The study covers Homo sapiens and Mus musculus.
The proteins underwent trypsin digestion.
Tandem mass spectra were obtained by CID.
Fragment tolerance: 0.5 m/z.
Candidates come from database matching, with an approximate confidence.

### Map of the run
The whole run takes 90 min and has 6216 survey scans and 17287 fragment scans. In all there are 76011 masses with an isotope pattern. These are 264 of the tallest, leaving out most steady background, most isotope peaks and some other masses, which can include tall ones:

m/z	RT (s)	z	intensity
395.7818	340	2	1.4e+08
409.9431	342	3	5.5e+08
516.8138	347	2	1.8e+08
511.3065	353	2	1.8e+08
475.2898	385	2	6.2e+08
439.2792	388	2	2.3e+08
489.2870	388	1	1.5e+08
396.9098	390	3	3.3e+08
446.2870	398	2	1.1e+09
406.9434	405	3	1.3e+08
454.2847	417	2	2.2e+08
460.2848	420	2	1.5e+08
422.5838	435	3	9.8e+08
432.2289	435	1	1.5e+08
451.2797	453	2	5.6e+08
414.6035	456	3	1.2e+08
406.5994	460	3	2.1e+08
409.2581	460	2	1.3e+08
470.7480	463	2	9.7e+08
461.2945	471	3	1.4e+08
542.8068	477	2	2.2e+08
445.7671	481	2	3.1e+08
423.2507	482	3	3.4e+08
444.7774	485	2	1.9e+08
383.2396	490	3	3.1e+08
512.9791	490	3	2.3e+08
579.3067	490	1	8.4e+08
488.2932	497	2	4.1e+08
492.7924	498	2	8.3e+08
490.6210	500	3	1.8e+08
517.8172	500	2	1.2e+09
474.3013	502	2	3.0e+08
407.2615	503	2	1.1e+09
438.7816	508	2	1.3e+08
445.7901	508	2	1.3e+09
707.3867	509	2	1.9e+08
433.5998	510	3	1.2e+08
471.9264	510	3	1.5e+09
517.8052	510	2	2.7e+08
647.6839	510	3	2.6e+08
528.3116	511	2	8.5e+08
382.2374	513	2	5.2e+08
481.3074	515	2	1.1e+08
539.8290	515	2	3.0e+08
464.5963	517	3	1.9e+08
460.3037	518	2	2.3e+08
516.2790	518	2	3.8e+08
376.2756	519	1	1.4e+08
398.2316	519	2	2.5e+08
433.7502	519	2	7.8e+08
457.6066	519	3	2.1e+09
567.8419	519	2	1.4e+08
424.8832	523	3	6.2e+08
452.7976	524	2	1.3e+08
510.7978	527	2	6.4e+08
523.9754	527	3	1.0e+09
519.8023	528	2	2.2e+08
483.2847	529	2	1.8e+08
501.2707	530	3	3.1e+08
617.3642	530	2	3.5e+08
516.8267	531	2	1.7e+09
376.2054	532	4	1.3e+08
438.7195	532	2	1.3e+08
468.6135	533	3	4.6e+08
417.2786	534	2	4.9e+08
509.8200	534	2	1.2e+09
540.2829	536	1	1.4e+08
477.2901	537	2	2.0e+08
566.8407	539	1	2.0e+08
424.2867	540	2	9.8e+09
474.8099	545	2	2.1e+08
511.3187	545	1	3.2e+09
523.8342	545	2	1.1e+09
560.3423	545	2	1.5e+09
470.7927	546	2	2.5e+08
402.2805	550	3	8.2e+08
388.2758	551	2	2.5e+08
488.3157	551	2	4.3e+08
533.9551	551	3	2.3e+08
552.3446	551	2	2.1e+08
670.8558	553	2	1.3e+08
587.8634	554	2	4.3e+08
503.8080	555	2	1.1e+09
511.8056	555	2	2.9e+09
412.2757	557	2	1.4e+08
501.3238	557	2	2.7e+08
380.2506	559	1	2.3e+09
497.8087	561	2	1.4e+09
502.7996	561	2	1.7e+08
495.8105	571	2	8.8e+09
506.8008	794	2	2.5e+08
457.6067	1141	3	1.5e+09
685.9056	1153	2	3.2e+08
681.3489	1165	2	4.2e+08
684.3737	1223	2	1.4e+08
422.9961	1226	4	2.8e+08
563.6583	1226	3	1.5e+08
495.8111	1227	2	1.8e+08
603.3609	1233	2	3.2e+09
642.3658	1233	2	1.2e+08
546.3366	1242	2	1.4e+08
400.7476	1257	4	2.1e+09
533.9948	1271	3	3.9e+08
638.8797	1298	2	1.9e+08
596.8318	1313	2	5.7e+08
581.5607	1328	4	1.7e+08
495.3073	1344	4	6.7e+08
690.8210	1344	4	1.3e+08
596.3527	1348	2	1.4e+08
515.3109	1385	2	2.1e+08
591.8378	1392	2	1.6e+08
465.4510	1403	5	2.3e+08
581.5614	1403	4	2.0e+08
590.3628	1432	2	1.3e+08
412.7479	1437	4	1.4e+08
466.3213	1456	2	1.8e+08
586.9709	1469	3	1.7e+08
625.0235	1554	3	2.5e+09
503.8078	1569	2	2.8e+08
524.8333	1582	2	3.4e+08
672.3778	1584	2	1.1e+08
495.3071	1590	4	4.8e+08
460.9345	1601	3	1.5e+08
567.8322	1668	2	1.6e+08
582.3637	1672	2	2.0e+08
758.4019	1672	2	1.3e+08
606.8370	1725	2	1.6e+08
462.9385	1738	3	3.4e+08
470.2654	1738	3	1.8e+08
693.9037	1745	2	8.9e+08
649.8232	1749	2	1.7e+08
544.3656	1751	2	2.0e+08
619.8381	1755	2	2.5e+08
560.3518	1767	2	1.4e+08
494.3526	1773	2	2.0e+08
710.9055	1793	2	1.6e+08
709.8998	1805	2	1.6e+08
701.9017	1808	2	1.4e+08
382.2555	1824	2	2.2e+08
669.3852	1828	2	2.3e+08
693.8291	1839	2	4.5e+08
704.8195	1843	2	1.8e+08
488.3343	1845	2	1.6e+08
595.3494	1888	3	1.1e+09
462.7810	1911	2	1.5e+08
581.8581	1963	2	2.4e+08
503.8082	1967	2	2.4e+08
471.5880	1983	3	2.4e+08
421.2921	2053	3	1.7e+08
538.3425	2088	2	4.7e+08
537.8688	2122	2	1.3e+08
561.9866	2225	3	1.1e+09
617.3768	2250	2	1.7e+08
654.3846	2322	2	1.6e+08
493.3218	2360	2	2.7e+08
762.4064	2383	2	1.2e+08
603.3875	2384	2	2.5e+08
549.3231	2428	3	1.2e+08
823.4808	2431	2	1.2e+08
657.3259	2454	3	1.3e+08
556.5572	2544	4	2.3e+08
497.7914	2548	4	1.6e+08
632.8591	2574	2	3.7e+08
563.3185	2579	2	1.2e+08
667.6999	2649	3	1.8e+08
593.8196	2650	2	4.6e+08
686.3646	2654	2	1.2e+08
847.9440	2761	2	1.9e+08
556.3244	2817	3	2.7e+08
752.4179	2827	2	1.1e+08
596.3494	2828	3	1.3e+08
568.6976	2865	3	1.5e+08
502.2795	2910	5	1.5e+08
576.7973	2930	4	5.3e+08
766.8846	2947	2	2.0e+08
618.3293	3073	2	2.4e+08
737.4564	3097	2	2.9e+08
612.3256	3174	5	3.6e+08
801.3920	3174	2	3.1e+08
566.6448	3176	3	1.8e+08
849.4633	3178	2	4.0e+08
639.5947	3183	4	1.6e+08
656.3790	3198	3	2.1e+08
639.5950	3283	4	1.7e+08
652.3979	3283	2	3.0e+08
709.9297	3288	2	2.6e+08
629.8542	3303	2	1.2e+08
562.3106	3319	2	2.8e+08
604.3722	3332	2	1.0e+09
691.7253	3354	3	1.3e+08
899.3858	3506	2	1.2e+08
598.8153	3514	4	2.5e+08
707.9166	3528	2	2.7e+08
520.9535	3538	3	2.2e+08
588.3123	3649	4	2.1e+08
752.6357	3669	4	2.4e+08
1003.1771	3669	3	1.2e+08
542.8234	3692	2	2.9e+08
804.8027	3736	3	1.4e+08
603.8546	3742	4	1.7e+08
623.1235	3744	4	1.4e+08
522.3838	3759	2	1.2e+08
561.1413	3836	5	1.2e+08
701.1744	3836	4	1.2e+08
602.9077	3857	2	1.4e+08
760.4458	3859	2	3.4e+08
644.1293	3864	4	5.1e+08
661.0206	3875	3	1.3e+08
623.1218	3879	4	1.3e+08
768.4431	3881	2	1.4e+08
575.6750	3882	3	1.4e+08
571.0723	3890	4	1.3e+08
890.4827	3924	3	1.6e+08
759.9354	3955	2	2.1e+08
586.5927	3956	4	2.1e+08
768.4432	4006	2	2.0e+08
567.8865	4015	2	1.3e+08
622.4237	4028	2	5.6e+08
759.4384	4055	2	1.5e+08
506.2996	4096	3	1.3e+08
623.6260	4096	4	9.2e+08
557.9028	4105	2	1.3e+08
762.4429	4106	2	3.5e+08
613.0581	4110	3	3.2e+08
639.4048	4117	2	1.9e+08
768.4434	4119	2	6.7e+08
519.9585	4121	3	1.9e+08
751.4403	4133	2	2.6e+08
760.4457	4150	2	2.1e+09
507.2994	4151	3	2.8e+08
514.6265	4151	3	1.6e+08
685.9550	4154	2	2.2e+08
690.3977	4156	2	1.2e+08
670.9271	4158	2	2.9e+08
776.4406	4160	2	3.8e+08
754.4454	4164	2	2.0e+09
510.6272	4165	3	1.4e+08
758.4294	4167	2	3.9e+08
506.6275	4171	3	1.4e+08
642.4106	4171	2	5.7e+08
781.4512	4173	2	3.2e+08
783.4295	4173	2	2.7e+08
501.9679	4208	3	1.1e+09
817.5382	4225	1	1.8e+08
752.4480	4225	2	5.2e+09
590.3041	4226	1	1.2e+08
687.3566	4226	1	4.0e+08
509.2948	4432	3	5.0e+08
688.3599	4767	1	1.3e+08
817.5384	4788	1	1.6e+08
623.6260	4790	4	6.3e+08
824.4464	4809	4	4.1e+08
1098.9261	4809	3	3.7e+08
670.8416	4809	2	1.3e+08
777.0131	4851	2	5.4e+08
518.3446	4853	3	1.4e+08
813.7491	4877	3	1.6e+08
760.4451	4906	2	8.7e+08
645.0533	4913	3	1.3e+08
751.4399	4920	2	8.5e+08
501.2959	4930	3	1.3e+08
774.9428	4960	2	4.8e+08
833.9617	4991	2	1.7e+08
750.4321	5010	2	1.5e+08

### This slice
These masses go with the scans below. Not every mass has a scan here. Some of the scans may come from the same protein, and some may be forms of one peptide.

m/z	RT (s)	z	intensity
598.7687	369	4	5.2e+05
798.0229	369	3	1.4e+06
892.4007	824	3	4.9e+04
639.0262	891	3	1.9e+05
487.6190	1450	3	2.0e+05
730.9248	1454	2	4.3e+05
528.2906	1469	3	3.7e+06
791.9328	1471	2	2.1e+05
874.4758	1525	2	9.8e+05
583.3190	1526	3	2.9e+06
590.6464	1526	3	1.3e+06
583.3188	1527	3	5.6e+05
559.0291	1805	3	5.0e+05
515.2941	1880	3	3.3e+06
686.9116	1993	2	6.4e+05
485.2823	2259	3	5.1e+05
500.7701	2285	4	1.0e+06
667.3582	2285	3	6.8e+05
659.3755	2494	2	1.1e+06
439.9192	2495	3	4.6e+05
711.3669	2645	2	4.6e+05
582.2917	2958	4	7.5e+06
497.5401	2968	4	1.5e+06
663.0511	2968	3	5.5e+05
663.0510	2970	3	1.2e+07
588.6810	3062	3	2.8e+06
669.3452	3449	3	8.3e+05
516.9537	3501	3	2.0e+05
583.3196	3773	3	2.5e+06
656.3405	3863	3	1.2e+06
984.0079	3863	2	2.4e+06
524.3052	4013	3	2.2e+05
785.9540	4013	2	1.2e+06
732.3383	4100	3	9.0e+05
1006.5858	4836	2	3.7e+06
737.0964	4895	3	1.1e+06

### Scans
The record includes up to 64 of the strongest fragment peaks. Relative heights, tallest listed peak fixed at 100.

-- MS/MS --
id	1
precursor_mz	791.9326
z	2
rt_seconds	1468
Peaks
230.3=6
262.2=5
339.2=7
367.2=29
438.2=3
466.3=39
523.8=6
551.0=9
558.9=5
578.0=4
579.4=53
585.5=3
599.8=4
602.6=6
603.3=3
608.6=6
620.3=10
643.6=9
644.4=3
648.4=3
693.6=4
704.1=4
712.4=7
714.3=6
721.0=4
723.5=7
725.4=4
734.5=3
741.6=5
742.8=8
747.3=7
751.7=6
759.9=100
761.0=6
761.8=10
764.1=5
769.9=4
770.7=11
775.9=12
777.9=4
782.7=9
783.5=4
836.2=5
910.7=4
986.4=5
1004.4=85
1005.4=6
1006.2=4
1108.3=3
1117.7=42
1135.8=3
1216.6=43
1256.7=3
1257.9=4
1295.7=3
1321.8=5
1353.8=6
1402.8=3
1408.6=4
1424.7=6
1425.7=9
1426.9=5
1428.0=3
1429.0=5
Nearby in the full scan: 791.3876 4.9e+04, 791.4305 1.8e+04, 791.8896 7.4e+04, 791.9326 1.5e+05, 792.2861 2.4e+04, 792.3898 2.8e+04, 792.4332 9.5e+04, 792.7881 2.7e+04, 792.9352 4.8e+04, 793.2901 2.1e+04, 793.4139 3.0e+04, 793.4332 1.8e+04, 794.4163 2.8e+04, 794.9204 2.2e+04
Interpreted peaks:
339.2: a1
367.2: b1
438.2: a2
466.3: b2
579.4: b3
603.3: y5-NH3
620.3: y5
648.4: a4
747.3: b5
782.7: parent-H2O++
986.4: y9-H2O
1004.4: y9
1005.4: y9 isotope
1117.7: y10
1135.8: b9
1216.6: y11
1295.7: b10
1408.6: b11
Sequences that fit: {"[+229.1629]-HVLPASETAC[+57.0215]LR": 0.99}
Source protein: Protein canopy homolog 4 (Cnpy4, Q8BQ47)

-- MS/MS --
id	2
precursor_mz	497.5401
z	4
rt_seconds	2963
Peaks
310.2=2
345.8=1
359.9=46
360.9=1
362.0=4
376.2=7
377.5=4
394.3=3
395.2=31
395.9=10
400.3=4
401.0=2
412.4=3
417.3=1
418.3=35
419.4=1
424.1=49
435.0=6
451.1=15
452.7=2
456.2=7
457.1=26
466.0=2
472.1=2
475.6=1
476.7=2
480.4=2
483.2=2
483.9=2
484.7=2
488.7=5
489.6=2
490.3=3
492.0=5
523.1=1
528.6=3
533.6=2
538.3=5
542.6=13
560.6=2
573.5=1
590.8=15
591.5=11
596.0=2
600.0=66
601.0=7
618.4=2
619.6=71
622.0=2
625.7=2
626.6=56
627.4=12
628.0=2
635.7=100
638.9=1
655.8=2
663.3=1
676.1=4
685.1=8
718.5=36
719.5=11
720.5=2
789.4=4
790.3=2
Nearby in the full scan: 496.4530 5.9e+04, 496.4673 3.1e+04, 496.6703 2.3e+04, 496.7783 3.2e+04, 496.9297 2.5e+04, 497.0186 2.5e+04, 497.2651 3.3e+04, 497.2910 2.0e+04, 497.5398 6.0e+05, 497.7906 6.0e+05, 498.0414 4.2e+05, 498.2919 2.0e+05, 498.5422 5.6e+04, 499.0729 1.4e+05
Interpreted peaks:
376.2: y1
424.1: y9+++
451.1: y10-H2O+++
456.2: b2
457.1: y10+++
492.0: y6++
542.6: y7++
590.8: y8-H2O++
591.5: a3 or y8-NH3++
600.0: y8++
619.6: b3
635.7: y9++
685.1: y10++
718.5: b4
719.5: b4 isotope
789.4: b5
790.3: b5 isotope
Sequences that fit: {"[+229.1629]-LLYVADTNNHQIK[+229.1629]": 0.99}
Source protein: NHL repeat-containing protein 2 (Nhlrc2, Q8BZW8)

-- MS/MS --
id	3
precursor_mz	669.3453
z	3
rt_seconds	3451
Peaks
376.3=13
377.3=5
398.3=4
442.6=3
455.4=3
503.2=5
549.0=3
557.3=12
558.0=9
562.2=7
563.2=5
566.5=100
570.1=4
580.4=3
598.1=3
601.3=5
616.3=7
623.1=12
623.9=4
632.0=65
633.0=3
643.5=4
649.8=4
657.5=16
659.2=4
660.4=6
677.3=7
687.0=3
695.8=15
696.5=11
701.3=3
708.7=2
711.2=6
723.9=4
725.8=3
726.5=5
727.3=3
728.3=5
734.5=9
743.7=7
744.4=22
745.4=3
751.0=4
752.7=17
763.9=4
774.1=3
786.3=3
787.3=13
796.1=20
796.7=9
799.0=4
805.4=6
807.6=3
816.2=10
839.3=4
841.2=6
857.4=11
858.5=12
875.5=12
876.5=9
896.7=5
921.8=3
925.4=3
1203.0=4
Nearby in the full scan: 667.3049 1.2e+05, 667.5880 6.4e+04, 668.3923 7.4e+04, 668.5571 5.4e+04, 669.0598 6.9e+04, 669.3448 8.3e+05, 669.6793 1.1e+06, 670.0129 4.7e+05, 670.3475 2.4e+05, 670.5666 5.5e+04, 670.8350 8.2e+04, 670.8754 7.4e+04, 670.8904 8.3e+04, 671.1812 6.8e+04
Interpreted peaks:
376.3: y1
377.3: y1 isotope
398.3: b4-H2O
503.2: b5
557.3: y7-H2O++
566.5: y7++
601.3: b11++
616.3: b6
632.0: y8++
677.3: y3
695.8: y9++
744.4: b7
745.4: b7 isotope
752.7: y10++
796.1: y11++
805.4: y4
816.2: b14++
857.4: b8-H2O
875.5: b8
Sequences that fit: {"SQSLSLQMPTQQDWK[+229.1629]": 0.99}
Source protein: AMP deaminase 3 (Ampd3, O08739)

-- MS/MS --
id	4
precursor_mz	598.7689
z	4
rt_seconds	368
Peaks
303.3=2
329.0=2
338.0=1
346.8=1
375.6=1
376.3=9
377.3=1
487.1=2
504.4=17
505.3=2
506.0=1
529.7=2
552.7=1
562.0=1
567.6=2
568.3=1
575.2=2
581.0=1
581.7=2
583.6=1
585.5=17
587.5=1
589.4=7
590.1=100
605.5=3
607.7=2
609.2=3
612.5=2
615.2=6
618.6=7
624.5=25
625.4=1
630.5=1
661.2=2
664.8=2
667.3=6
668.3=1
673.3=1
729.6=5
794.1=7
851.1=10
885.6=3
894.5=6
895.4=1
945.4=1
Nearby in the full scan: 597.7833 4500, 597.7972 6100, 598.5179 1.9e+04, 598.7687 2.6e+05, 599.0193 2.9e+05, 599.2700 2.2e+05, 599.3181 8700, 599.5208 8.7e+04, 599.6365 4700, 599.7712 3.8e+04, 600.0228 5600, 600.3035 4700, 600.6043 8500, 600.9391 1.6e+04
Interpreted peaks:
376.3: y1
377.3: y1 isotope
504.4: y2
505.3: y2 isotope
590.1: y8++
605.5: y3
729.6: b11++
794.1: b12++
851.1: b13++
885.6: b14-H2O++
894.5: b14++
Sequences that fit: {"[+229.1629]-DDDSGDHDQNEENSTQK[+229.1629]": 0.99}
Source protein: Eukaryotic translation initiation factor 4E type 2 (Eif4e2, Q8BMB3)

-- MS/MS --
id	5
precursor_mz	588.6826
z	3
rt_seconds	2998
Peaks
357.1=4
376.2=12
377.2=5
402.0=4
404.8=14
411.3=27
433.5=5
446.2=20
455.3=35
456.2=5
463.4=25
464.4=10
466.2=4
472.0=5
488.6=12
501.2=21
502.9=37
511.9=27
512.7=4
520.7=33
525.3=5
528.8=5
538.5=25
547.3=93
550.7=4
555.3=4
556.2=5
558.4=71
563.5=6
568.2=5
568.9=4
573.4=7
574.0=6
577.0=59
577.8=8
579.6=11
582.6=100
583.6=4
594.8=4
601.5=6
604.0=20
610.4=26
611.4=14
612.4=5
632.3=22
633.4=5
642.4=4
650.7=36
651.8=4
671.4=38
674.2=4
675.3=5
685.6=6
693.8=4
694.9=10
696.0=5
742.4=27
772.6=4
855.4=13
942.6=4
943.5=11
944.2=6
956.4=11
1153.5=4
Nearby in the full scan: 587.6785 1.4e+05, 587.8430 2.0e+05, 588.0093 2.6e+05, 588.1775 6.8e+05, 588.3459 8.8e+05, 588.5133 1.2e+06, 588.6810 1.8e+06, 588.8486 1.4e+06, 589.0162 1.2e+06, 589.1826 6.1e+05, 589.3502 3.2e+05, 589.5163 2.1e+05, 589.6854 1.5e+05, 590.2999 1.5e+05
Interpreted peaks:
404.8: b6++
455.3: b7++
501.2: y5
502.9: b8-H2O++
511.9: b8++
538.5: b9-H2O++ or y11-H2O++
547.3: y11++ or b9++
558.4: y6 or b4
582.6: parent-H2O+++
604.0: y12++ or b10++
632.3: b11++
671.4: y7 or b5
742.4: y8
855.4: y9
956.4: y10
Sequences that fit: {"[+229.1629]-SGAIIHTIALGPSAAR": 0.99}
Source protein: Calcium-activated chloride channel regulator 3A-1 (Clca3a1, Q9QX15)

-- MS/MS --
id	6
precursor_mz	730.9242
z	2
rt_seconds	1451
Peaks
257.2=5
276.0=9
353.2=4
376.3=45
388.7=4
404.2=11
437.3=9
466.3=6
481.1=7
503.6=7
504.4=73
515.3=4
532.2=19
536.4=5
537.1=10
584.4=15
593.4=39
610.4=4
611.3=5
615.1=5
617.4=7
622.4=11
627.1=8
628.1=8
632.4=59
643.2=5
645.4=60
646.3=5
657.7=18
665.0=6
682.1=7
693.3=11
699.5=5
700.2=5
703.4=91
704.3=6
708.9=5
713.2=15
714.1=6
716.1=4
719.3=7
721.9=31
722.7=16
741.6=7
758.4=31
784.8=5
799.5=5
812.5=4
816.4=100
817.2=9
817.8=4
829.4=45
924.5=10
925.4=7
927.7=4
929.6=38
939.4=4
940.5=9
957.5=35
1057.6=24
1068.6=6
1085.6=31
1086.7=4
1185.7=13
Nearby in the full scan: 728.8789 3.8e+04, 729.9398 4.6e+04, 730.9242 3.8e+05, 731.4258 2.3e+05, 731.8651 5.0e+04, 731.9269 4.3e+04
Interpreted peaks:
276.0: b2
376.3: y1
404.2: b3
504.4: y2
515.3: b4-NH3
532.2: b4
593.4: y8++
617.4: a5
632.4: y3
645.4: b5
646.3: b5 isotope
657.7: y9++
703.4: y4
704.3: y4 isotope
721.9: parent-H2O++
758.4: b6
799.5: y5-NH3
812.5: b7-NH3
816.4: y5
829.4: b7
929.6: y6
939.4: b8-H2O
940.5: b8-NH3
957.5: b8
1057.6: y7
1068.6: b9-NH3
1085.6: b9
1086.7: b9 isotope
1185.7: y8
Sequences that fit: {"FQQQILAQQK[+229.1629]": 0.99}
Source protein: Serine/threonine-protein kinase TAO3 (Taok3, Q8BYC6)

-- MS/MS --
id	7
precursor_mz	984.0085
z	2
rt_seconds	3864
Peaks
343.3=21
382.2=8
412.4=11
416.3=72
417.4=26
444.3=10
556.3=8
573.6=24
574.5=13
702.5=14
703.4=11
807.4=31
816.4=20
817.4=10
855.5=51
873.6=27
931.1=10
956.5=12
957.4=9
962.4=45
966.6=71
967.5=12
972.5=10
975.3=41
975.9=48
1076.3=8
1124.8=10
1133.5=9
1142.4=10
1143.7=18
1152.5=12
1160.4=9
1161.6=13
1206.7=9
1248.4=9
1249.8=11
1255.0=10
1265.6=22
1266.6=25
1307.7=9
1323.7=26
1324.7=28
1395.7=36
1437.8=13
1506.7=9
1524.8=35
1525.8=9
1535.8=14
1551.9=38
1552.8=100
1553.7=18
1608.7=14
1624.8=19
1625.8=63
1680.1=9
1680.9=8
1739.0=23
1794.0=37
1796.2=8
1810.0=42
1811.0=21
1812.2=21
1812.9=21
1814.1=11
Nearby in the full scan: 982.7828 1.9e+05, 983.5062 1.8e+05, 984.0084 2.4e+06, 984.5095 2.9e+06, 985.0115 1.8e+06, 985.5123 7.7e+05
Interpreted peaks:
343.3: b1
416.3: y3 or a2
444.3: b2
556.3: b3-NH3
573.6: b3
702.5: b4
807.4: y6
816.4: b5
817.4: b5 isotope
855.5: b6-H2O
873.6: b6
956.5: b7-H2O
957.4: b7-H2O isotope
975.3: parent-H2O++
975.9: parent-NH3++
1076.3: y8-H2O
1143.7: b8-NH3
1160.4: b8
1265.6: y10
1323.7: b9
1506.7: y12-NH3
1551.9: b11
1624.8: y13
1680.1: b12
1680.9: b12 isotope
Sequences that fit: {"[+229.1629]-LTEENGTWYLDQIR": 0.99}
Source protein: Arylamine N-acetyltransferase 2 (Nat2, P50295) (or a close relative)

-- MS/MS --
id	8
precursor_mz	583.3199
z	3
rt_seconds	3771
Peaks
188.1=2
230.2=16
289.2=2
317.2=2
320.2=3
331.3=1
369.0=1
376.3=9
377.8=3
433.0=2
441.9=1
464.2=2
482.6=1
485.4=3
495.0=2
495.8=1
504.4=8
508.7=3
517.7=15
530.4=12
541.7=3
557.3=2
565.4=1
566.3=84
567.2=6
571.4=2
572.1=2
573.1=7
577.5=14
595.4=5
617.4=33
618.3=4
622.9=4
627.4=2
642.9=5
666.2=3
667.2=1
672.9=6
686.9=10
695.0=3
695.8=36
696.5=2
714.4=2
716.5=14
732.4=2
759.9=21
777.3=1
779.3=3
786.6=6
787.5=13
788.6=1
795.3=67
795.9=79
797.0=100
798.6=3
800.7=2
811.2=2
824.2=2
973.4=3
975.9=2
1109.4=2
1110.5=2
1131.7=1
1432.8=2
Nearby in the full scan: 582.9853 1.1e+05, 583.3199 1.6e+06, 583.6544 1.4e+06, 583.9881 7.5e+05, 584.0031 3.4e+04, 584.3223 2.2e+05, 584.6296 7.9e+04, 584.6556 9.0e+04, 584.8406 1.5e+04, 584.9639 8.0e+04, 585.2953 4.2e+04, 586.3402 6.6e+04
Interpreted peaks:
317.2: b1
376.3: y1
377.8: y4++
485.4: y6++
504.4: y2
541.7: y7++
557.3: b8-H2O++
566.3: b8++
595.4: b3
617.4: y3
618.3: y3 isotope
622.9: b9++
642.9: y9++
666.2: b4
667.2: b4 isotope
686.9: b10++
716.5: y10++
779.3: b5
Sequences that fit: {"[+229.1629]-SFMALSQDIQK[+229.1629] and a sodium ion in place of a proton (+21.982 Da), position not fixed by the fragments": 0.40}
Source protein: Caprin-1 (Caprin1, Q60865), if the peptide is right

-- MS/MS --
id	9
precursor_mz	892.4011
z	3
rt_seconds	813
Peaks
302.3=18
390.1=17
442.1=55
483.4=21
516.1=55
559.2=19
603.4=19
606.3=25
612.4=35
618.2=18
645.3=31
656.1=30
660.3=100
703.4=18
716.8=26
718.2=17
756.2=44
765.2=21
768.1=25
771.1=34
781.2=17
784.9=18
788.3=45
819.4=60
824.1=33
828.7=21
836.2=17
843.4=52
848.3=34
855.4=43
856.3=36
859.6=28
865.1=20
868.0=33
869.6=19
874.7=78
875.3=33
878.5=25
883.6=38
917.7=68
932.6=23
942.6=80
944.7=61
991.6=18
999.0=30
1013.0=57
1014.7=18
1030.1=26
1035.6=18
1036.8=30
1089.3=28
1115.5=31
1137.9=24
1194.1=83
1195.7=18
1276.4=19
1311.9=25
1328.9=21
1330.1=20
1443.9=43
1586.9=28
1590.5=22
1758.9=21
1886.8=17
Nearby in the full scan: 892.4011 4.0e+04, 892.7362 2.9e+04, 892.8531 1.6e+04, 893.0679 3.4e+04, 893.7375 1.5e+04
Interpreted peaks:
302.3: y5++
516.1: y4
603.4: y5
612.4: b4
660.3: y6
784.9: b12-H2O++
788.3: y7
855.4: b6
917.7: y8
942.6: b7
944.7: b15++
1036.8: b17++
1089.3: y10 or y19++
1137.9: y20++ or b19++
1194.1: b20++
1586.9: b12
1758.9: b14
Sequences that fit: {"[+229.1629]-N[+0.9840]GPLNESQEEEEDGEQGSNLNR": 0.95}
Source protein: Serine/threonine-protein kinase TAO3 (Taok3, Q8BYC6)

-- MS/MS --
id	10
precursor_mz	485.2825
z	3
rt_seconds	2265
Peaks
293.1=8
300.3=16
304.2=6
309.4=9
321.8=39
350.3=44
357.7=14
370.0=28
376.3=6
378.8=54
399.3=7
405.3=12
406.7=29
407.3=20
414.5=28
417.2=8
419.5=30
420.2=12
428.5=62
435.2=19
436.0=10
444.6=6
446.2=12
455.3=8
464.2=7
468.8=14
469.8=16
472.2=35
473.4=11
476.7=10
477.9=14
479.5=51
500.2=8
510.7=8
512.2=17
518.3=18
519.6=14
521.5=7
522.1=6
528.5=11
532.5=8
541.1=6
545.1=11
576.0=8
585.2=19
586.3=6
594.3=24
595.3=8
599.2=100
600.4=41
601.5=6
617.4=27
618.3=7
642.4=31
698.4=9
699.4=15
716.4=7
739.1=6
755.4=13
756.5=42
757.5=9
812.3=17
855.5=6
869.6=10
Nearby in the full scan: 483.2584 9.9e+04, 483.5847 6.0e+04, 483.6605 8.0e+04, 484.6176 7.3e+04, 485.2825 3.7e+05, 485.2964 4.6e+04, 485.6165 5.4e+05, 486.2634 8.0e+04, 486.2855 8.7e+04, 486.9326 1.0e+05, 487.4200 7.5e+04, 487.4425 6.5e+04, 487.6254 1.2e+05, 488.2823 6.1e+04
Interpreted peaks: none made
Sequences that fit: unassigned

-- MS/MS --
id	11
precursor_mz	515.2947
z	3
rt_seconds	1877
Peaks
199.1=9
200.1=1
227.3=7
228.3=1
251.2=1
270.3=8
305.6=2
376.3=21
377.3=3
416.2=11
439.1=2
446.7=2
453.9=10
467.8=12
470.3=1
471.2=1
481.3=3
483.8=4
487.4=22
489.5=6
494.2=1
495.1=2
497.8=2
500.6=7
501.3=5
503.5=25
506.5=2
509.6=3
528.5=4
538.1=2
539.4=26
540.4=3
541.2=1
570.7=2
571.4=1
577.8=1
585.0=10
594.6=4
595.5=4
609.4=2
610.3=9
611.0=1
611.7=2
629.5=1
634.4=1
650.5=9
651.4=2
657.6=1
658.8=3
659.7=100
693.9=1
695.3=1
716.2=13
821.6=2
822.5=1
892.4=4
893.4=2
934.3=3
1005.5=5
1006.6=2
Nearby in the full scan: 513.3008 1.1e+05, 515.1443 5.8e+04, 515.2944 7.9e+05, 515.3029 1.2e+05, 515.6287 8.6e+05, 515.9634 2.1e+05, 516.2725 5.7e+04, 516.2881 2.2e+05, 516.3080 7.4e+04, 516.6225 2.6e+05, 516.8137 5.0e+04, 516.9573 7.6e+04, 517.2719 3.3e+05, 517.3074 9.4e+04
Interpreted peaks:
199.1: a2
227.3: b2
270.3: y2++
305.6: y3++
376.3: y1
377.3: y1 isotope
467.8: b8++
481.3: y6++
503.5: b9++
509.6: parent-H2O+++
539.4: y2
540.4: y2 isotope
585.0: b10++
610.3: y3
650.5: y9-H2O++
659.7: y9++
716.2: y10++
1005.5: b9
1006.6: b9 isotope
Sequences that fit: {"IIENLHDVAYK[+229.1629]": 0.99}
Source protein: Cytochrome b-c1 complex subunit 2, mitochondrial (Uqcrc2, Q9DB77)

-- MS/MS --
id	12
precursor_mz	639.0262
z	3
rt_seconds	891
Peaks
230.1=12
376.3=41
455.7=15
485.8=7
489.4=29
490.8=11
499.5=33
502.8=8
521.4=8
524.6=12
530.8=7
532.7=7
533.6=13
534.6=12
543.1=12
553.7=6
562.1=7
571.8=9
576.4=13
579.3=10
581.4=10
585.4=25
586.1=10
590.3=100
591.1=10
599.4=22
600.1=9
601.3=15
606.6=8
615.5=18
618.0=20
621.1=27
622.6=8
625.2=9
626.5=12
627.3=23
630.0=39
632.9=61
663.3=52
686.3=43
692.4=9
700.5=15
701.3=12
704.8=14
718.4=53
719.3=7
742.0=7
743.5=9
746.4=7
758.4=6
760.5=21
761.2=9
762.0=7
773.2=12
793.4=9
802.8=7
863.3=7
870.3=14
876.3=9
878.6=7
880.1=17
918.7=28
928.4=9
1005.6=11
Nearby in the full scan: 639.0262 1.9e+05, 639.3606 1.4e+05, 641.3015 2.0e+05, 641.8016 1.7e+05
Interpreted peaks:
376.3: y1
455.7: b7++
489.4: y2
499.5: b8++
543.1: b9++
571.8: y8++
590.3: y3
599.4: b10++
615.5: y9++
632.9: parent-H2O+++
663.3: b11++
686.3: b5
700.5: y4-H2O
718.4: y4
719.3: y4 isotope
918.7: y6
1005.6: y7
Sequences that fit: {"[+229.1629]-AAAQDSHSSIQTIK[+229.1629]": 0.99}
Source protein: RB1-inducible coiled-coil protein 1 (Rb1cc1, Q9ESK9)

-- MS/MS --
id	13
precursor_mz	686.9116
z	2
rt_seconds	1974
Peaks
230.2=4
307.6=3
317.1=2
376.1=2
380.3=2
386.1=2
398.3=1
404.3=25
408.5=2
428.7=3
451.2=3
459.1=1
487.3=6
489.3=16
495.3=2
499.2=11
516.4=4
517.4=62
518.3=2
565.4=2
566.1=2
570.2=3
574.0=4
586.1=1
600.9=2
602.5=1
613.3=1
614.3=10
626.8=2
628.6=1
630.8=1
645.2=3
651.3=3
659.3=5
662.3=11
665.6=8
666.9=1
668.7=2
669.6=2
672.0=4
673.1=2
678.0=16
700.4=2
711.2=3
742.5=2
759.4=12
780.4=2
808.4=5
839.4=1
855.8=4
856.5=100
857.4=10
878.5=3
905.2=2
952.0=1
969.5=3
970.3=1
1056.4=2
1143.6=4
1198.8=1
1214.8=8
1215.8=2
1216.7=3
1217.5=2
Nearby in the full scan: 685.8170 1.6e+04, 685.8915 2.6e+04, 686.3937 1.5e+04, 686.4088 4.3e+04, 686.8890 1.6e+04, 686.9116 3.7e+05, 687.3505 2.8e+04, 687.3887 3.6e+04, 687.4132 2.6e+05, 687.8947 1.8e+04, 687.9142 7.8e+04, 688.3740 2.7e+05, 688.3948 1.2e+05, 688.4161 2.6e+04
Interpreted peaks:
380.3: y7++
404.3: b2
428.7: y8++
451.2: y4-NH3
489.3: a3
499.2: b3-H2O
517.4: b3
518.3: b3 isotope
565.4: y5
614.3: b4
645.2: y6-NH3
662.3: y6
678.0: parent-H2O++
711.2: b5
759.4: y7
808.4: b6
856.5: y8
857.4: y8 isotope
969.5: y9
Sequences that fit: {"[+229.1629]-SSLPPPPPPVR": 0.99}
Source protein: Amyloid beta A4 precursor protein-binding family B member 1-interacting protein (Apbb1ip, Q8R5A3)

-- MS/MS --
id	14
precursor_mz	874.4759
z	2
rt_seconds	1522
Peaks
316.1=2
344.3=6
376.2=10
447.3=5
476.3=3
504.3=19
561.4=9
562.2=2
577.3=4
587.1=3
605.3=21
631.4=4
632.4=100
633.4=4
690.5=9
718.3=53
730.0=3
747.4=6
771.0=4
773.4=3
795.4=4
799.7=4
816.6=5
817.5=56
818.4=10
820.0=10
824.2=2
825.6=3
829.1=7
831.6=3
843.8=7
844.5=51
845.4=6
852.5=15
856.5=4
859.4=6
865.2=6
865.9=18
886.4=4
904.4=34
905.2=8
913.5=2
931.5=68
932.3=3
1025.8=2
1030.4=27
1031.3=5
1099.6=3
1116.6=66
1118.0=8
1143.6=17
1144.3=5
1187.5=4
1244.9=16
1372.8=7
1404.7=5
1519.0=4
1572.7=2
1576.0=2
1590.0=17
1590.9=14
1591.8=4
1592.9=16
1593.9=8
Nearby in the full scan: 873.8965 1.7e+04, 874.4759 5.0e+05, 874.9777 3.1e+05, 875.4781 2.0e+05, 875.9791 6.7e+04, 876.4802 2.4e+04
Interpreted peaks:
316.1: a1
344.3: b1
376.2: y1
447.3: y2
476.3: a2
504.3: b2 or y3
561.4: y4
562.2: y4 isotope
577.3: a3
605.3: b3
632.4: y5
633.4: y5 isotope
690.5: a4
718.3: b4
747.4: y6
817.5: b5
818.4: b5 isotope
844.5: y7
845.4: y7 isotope
886.4: b6-H2O
904.4: b6
913.5: y8-H2O
931.5: y8
932.3: y8 isotope
1030.4: y9
1031.3: y9 isotope
1099.6: b8-NH3
1116.6: b8
1143.6: y10
1187.5: b9
1244.9: y11
1372.8: b12
1404.7: y12
Sequences that fit: {"[+229.1629]-NC[+57.0215]TIVSPDAGGAK[+229.1629]": 0.99}
Source protein: Ribose-phosphate pyrophosphokinase 1 (Prps1, Q9D7G0)

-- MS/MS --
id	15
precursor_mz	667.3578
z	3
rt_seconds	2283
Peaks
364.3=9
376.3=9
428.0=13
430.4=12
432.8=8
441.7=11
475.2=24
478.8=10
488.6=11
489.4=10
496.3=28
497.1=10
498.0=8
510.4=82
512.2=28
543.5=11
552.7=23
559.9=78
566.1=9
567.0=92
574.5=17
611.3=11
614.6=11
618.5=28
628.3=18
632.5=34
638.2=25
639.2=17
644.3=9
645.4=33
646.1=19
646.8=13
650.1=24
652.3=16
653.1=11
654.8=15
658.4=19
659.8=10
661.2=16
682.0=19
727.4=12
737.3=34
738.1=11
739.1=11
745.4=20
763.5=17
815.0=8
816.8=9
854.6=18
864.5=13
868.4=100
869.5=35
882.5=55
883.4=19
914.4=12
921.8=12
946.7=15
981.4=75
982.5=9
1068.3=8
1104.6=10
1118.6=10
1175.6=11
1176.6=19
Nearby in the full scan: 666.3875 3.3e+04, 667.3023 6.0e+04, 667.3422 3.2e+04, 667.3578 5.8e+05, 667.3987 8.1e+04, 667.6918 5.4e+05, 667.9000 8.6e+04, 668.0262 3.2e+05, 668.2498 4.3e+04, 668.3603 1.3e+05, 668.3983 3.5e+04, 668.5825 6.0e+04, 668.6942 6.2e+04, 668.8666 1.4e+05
Interpreted peaks:
430.4: b2
432.8: b6-H2O++
441.7: b6++
475.2: y4
510.4: b7++
559.9: y9++
567.0: b8++
628.3: y10++
632.5: b9++
638.2: y5
644.3: b4
682.0: b10++
737.3: y6
738.1: y6 isotope
745.4: b5
763.5: b11++
864.5: b6-H2O
868.4: y7
869.5: y7 isotope
882.5: b6
883.4: b6 isotope
981.4: y8
982.5: y8 isotope
1118.6: y9
Sequences that fit: {"[+229.1629]-SLITTHHLMVYGNER": 0.99}
Source protein: Phosphatidylinositol-binding clathrin assembly protein (Picalm, Q7M6Y3)

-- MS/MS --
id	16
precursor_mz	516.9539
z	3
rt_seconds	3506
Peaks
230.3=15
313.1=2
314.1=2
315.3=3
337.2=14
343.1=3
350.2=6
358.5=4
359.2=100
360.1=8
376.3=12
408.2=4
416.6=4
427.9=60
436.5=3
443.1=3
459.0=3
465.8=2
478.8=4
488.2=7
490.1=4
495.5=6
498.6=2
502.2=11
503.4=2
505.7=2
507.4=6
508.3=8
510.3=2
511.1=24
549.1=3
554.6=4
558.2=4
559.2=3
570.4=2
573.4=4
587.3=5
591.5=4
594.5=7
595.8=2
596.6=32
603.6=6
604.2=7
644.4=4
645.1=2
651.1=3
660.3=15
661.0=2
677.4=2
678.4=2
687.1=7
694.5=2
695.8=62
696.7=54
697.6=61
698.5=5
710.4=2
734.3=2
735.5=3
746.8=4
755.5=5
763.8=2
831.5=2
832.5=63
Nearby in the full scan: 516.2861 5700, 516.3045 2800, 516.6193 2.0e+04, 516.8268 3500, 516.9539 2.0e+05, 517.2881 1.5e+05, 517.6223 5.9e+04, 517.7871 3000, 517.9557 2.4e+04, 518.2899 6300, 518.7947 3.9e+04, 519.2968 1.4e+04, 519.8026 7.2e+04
Interpreted peaks:
359.2: b4++
376.3: y1
427.9: b5++
507.4: y2
511.1: parent-H2O+++
594.5: y3
832.5: y5
Sequences that fit: {"[+229.1629]-LVQFDTSMK[+229.1629] plus a sodium ion in place of a proton (+21.982 Da), site not determined": 0.90}
Source protein: Mitochondrial amidoxime reducing component 2 (Mtarc2, Q922Q1)

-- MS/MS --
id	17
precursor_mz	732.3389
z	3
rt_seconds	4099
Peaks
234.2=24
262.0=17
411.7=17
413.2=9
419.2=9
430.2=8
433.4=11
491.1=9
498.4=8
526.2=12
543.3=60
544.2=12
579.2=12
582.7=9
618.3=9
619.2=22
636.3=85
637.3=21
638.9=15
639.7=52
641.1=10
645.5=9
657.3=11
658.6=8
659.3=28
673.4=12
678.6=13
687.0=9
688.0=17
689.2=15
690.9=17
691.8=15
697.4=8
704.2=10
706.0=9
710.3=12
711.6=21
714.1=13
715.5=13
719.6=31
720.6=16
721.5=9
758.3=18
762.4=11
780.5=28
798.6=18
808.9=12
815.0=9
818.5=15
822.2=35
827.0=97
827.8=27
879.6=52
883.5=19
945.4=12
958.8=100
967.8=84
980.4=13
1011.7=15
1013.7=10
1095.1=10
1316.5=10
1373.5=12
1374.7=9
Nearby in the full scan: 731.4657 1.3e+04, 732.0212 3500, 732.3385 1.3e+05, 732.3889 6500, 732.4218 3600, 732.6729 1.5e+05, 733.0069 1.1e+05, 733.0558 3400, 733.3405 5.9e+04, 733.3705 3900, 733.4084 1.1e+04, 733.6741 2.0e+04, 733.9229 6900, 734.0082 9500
Interpreted peaks:
234.2: a2
262.0: b2
411.7: y6++
413.2: b4-NH3
419.2: y3
430.2: b4
498.4: b11-H2O++
526.2: b5-NH3
543.3: b5
544.2: b5 isotope
579.2: y4
619.2: y5-NH3
636.3: y5
637.3: y5 isotope
657.3: b7
659.3: b14++
690.9: y12++
719.6: y13++
758.3: b8
780.5: b16++
798.6: y15++
808.9: b17++
822.2: y6
827.0: y16++
879.6: y7
883.5: y17++
945.4: b19-H2O++
967.8: y19++
980.4: y8
1316.5: b14
1373.5: b15
1374.7: b15 isotope
Sequences that fit: {"NFPAIGGTGPTSDTGWGC[+57.0215]MLR": 0.99}
Source protein: Cysteine protease ATG4B (Atg4b, Q8BGE6)

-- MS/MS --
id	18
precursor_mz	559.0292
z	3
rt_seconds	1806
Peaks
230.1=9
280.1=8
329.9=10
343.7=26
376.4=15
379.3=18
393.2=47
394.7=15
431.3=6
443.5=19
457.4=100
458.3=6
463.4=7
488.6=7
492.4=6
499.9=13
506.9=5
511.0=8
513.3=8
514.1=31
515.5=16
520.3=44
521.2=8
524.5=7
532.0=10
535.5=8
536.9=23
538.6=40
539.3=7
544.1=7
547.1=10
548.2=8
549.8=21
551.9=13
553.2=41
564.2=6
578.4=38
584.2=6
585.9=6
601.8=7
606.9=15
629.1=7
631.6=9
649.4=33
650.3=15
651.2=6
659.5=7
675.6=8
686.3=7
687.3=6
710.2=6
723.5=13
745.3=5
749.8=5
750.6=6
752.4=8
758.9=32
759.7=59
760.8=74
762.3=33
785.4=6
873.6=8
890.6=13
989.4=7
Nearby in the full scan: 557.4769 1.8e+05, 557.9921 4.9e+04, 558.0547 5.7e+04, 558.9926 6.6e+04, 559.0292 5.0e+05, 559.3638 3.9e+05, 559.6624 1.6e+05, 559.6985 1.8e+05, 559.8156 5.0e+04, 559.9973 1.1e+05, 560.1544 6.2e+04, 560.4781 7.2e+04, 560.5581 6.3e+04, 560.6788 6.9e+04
Interpreted peaks:
343.7: b2++
376.4: y1
393.2: b3++
457.4: b4++
463.4: y2
514.1: b5++
520.3: y3
521.2: y3 isotope
553.2: parent-H2O+++
578.4: b6++
606.9: b7++
649.4: y4
650.3: y4 isotope
762.3: y5
890.6: y6
989.4: y7
Sequences that fit: {"[+229.1629]-K[+229.1629]VVQLEGSK[+229.1629]": 0.99}
Source protein: 6-phosphogluconate dehydrogenase, decarboxylating (Pgd, Q9DCD0)

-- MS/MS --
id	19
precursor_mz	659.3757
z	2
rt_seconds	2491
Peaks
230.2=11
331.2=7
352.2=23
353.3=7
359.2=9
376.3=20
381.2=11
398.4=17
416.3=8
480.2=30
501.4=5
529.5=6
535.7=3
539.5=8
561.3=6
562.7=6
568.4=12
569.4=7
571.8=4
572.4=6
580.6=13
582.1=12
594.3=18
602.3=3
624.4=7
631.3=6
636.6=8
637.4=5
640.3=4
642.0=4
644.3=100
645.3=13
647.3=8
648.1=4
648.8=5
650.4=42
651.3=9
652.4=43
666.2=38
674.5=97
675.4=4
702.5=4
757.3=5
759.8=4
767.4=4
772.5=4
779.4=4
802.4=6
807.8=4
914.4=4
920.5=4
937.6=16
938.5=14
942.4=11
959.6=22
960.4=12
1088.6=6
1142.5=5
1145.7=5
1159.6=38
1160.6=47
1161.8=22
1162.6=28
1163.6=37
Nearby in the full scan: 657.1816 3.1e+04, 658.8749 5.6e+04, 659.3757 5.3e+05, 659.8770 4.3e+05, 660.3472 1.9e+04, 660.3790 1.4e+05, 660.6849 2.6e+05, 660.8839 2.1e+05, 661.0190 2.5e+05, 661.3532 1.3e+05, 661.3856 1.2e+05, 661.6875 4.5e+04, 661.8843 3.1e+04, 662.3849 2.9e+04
Interpreted peaks:
331.2: a1
359.2: b1
376.3: y1
398.4: b2-H2O
416.3: b2
480.2: y6++
501.4: a3
539.5: y2
650.4: parent-H2O++
652.4: y3
666.2: b4
779.4: b5
942.4: b6
959.6: y6
960.4: y6 isotope
Sequences that fit: {"[+229.1629]-EGLDIYK[+229.1629] + a sodium ion in place of a proton (+21.982 Da) (site open)": 0.90}
Source protein: Phosphatidylinositol-binding clathrin assembly protein (Picalm, Q7M6Y3)

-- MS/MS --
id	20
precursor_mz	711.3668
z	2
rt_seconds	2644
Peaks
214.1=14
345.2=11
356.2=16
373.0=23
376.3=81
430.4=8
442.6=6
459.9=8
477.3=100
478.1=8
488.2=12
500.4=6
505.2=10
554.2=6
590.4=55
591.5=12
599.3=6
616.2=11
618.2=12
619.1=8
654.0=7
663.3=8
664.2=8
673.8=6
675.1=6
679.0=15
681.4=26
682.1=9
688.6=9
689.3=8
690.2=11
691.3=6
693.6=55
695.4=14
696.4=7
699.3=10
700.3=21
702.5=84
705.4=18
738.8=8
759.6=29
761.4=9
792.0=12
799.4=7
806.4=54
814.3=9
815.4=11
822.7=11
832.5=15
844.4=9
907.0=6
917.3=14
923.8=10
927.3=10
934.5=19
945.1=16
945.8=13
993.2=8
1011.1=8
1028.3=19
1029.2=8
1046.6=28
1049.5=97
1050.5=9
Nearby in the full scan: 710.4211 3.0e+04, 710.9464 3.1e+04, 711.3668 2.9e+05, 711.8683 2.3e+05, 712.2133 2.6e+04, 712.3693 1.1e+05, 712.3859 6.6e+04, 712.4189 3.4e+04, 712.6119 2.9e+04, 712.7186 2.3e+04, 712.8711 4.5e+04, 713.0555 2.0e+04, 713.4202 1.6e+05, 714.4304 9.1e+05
Interpreted peaks:
345.2: a2
373.0: b2
376.3: y1
477.3: y2
478.1: y2 isotope
488.2: b3
590.4: y3
591.5: y3 isotope
599.3: b4-NH3
616.2: b4
618.2: y8++
689.3: a5
699.3: b5-H2O
700.3: b5-NH3
702.5: parent-H2O++
705.4: y4
806.4: y5
814.3: b6-H2O
927.3: b7-H2O
934.5: y6
1028.3: b8-H2O
1029.2: b8-H2O isotope
1046.6: b8
1049.5: y7
1050.5: y7 isotope
Sequences that fit: {"WWDQTDLTK[+229.1629]": 0.99}
Source protein: Leucine-rich repeat-containing protein 40 (Lrrc40, Q9CRC8)

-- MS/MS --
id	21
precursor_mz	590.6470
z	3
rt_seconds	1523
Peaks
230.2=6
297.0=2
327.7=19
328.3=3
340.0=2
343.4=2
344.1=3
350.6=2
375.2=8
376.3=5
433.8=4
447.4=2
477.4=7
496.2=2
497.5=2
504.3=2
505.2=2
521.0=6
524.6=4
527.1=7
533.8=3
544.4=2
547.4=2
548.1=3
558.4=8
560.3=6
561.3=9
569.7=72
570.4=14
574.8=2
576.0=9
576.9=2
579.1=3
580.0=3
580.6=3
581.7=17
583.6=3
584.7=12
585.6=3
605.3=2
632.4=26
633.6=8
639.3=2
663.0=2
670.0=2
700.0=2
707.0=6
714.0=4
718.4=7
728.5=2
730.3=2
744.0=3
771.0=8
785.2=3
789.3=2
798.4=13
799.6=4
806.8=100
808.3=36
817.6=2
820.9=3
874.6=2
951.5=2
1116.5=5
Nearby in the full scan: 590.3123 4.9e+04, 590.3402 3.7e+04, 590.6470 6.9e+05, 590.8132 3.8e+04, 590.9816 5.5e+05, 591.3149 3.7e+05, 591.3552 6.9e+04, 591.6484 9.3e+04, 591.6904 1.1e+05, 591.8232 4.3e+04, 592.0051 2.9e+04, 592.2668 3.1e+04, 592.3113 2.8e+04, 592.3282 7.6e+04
Compared with scan 14, the neutral mass is about 21.98 Da heavier. The peaks in common include scan 14's b1, b4, b5, y4 and y5.
Interpreted peaks:
344.1: b1
433.8: y7++
477.4: y8++
544.4: y4-NH3
561.3: y4
569.7: b8++
583.6: y10++
584.7: parent-H2O+++
632.4: y5
633.6: y5 isotope
714.0: y12++
718.4: b4
817.6: b5
Sequences that fit: {"[+229.1629]-NC[+57.0215]TIVSPDAGGAK[+229.1629] with a sodium ion in place of a proton (+21.982 Da) (unlocalised)": 0.90}
Source protein: Ribose-phosphate pyrophosphokinase 1 (Prps1, Q9D7G0)

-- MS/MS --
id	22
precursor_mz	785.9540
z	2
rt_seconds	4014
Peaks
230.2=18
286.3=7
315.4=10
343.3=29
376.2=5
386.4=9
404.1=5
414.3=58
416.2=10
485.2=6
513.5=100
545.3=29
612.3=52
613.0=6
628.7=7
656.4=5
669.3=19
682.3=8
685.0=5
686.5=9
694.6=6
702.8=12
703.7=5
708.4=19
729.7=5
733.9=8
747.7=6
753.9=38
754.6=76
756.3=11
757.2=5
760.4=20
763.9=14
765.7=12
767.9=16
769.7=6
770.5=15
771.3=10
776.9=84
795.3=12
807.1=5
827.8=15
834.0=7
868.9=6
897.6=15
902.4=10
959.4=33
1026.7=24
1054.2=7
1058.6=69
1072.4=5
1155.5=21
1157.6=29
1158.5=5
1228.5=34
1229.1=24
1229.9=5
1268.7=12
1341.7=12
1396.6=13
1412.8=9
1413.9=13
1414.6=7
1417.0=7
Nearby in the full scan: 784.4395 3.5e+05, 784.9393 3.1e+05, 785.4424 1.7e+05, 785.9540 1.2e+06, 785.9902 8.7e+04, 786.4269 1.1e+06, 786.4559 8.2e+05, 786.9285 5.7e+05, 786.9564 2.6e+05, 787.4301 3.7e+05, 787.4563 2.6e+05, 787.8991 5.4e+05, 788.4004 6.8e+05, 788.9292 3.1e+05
Interpreted peaks:
286.3: y2-NH3
315.4: a1
343.3: b1
386.4: a2
414.3: b2
416.2: y3
485.2: a3
513.5: b3
545.3: y4
612.3: b4
656.4: y5-H2O
669.3: b5
770.5: y6-NH3
776.9: parent-H2O++
897.6: b7
902.4: y7
959.4: y8
1026.7: b8
1058.6: y9
1155.5: b9
1157.6: y10
1158.5: y10 isotope
1228.5: y11
1268.7: b10
1396.6: b11
Sequences that fit: {"[+229.1629]-LAVVGDLEEIQR": 0.99}
Source protein: Gamma-tubulin complex component 6 (Tubgcp6, G5E8P0)

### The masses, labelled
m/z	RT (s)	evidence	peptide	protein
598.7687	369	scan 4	[+229.1629]-DDDSGDHDQNEENSTQK[+229.1629]	Eif4e2
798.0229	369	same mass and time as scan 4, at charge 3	[+229.1629]-DDDSGDHDQNEENSTQK[+229.1629]	Eif4e2
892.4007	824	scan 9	[+229.1629]-N[+0.9840]GPLNESQEEEEDGEQGSNLNR	Taok3
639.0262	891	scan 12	[+229.1629]-AAAQDSHSSIQTIK[+229.1629]	Rb1cc1
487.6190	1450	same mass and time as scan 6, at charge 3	FQQQILAQQK[+229.1629]	Taok3
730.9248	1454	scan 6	FQQQILAQQK[+229.1629]	Taok3
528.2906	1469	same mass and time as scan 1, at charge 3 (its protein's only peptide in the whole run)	[+229.1629]-HVLPASETAC[+57.0215]LR	Cnpy4 (rests on one peptide)
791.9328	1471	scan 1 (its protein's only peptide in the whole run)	[+229.1629]-HVLPASETAC[+57.0215]LR	Cnpy4 (rests on one peptide)
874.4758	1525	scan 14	[+229.1629]-NC[+57.0215]TIVSPDAGGAK[+229.1629]	Prps1
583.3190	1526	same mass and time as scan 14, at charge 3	[+229.1629]-NC[+57.0215]TIVSPDAGGAK[+229.1629]	Prps1
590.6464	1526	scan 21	[+229.1629]-NC[+57.0215]TIVSPDAGGAK[+229.1629] + a sodium ion in place of a proton (+21.982 Da) (site open)	Prps1
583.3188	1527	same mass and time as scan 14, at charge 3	[+229.1629]-NC[+57.0215]TIVSPDAGGAK[+229.1629]	Prps1
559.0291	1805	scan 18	[+229.1629]-K[+229.1629]VVQLEGSK[+229.1629]	Pgd
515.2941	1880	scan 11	IIENLHDVAYK[+229.1629]	Uqcrc2
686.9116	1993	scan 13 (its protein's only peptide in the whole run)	[+229.1629]-SSLPPPPPPVR	Apbb1ip (rests on one peptide)
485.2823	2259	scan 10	unlabelled	-
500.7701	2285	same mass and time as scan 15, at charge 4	[+229.1629]-SLITTHHLMVYGNER	Picalm
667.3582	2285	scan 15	[+229.1629]-SLITTHHLMVYGNER	Picalm
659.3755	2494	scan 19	[+229.1629]-EGLDIYK[+229.1629] with a sodium ion in place of a proton (+21.982 Da) (unlocalised)	Picalm
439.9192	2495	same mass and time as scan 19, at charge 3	[+229.1629]-EGLDIYK[+229.1629] + a sodium ion in place of a proton (+21.982 Da) (site open)	Picalm
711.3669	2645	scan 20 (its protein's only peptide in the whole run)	WWDQTDLTK[+229.1629]	Lrrc40 (rests on one peptide)
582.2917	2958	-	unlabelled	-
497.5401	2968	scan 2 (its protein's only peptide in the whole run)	[+229.1629]-LLYVADTNNHQIK[+229.1629]	Nhlrc2 (rests on one peptide)
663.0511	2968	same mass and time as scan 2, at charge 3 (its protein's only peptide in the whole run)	[+229.1629]-LLYVADTNNHQIK[+229.1629]	Nhlrc2 (rests on one peptide)
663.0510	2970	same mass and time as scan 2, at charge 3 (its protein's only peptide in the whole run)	[+229.1629]-LLYVADTNNHQIK[+229.1629]	Nhlrc2 (rests on one peptide)
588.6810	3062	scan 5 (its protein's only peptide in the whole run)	[+229.1629]-SGAIIHTIALGPSAAR	Clca3a1 (rests on one peptide)
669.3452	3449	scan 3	SQSLSLQMPTQQDWK[+229.1629]	Ampd3
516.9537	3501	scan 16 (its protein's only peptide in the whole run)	[+229.1629]-LVQFDTSMK[+229.1629] with a sodium ion in place of a proton (+21.982 Da); the site is not settled	Mtarc2 (rests on one peptide)
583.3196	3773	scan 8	[+229.1629]-SFMALSQDIQK[+229.1629] with a sodium ion in place of a proton (+21.982 Da); the site is not settled (only a guess)	Caprin1, if the peptide is right
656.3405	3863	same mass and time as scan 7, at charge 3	[+229.1629]-LTEENGTWYLDQIR	Nat2 (or a close relative)
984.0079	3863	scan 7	[+229.1629]-LTEENGTWYLDQIR	Nat2 (or a close relative)
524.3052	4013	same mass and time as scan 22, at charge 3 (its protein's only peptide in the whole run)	[+229.1629]-LAVVGDLEEIQR	Tubgcp6 (rests on one peptide)
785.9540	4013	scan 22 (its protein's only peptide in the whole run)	[+229.1629]-LAVVGDLEEIQR	Tubgcp6 (rests on one peptide)
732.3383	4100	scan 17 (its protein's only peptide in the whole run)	NFPAIGGTGPTSDTGWGC[+57.0215]MLR	Atg4b (rests on one peptide)
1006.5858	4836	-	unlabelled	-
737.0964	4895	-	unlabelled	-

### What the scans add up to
- Scans 6 and 9: 2 peptides of Serine/threonine-protein kinase TAO3 (Taok3, Q8BYC6). These scans cover residues 318-339 and 533-542 of its 898 residues.
- Scans 15 and 19: 2 peptides of Phosphatidylinositol-binding clathrin assembly protein (Picalm, Q7M6Y3). These scans cover residues 78-92 and 232-238 of its 660 residues.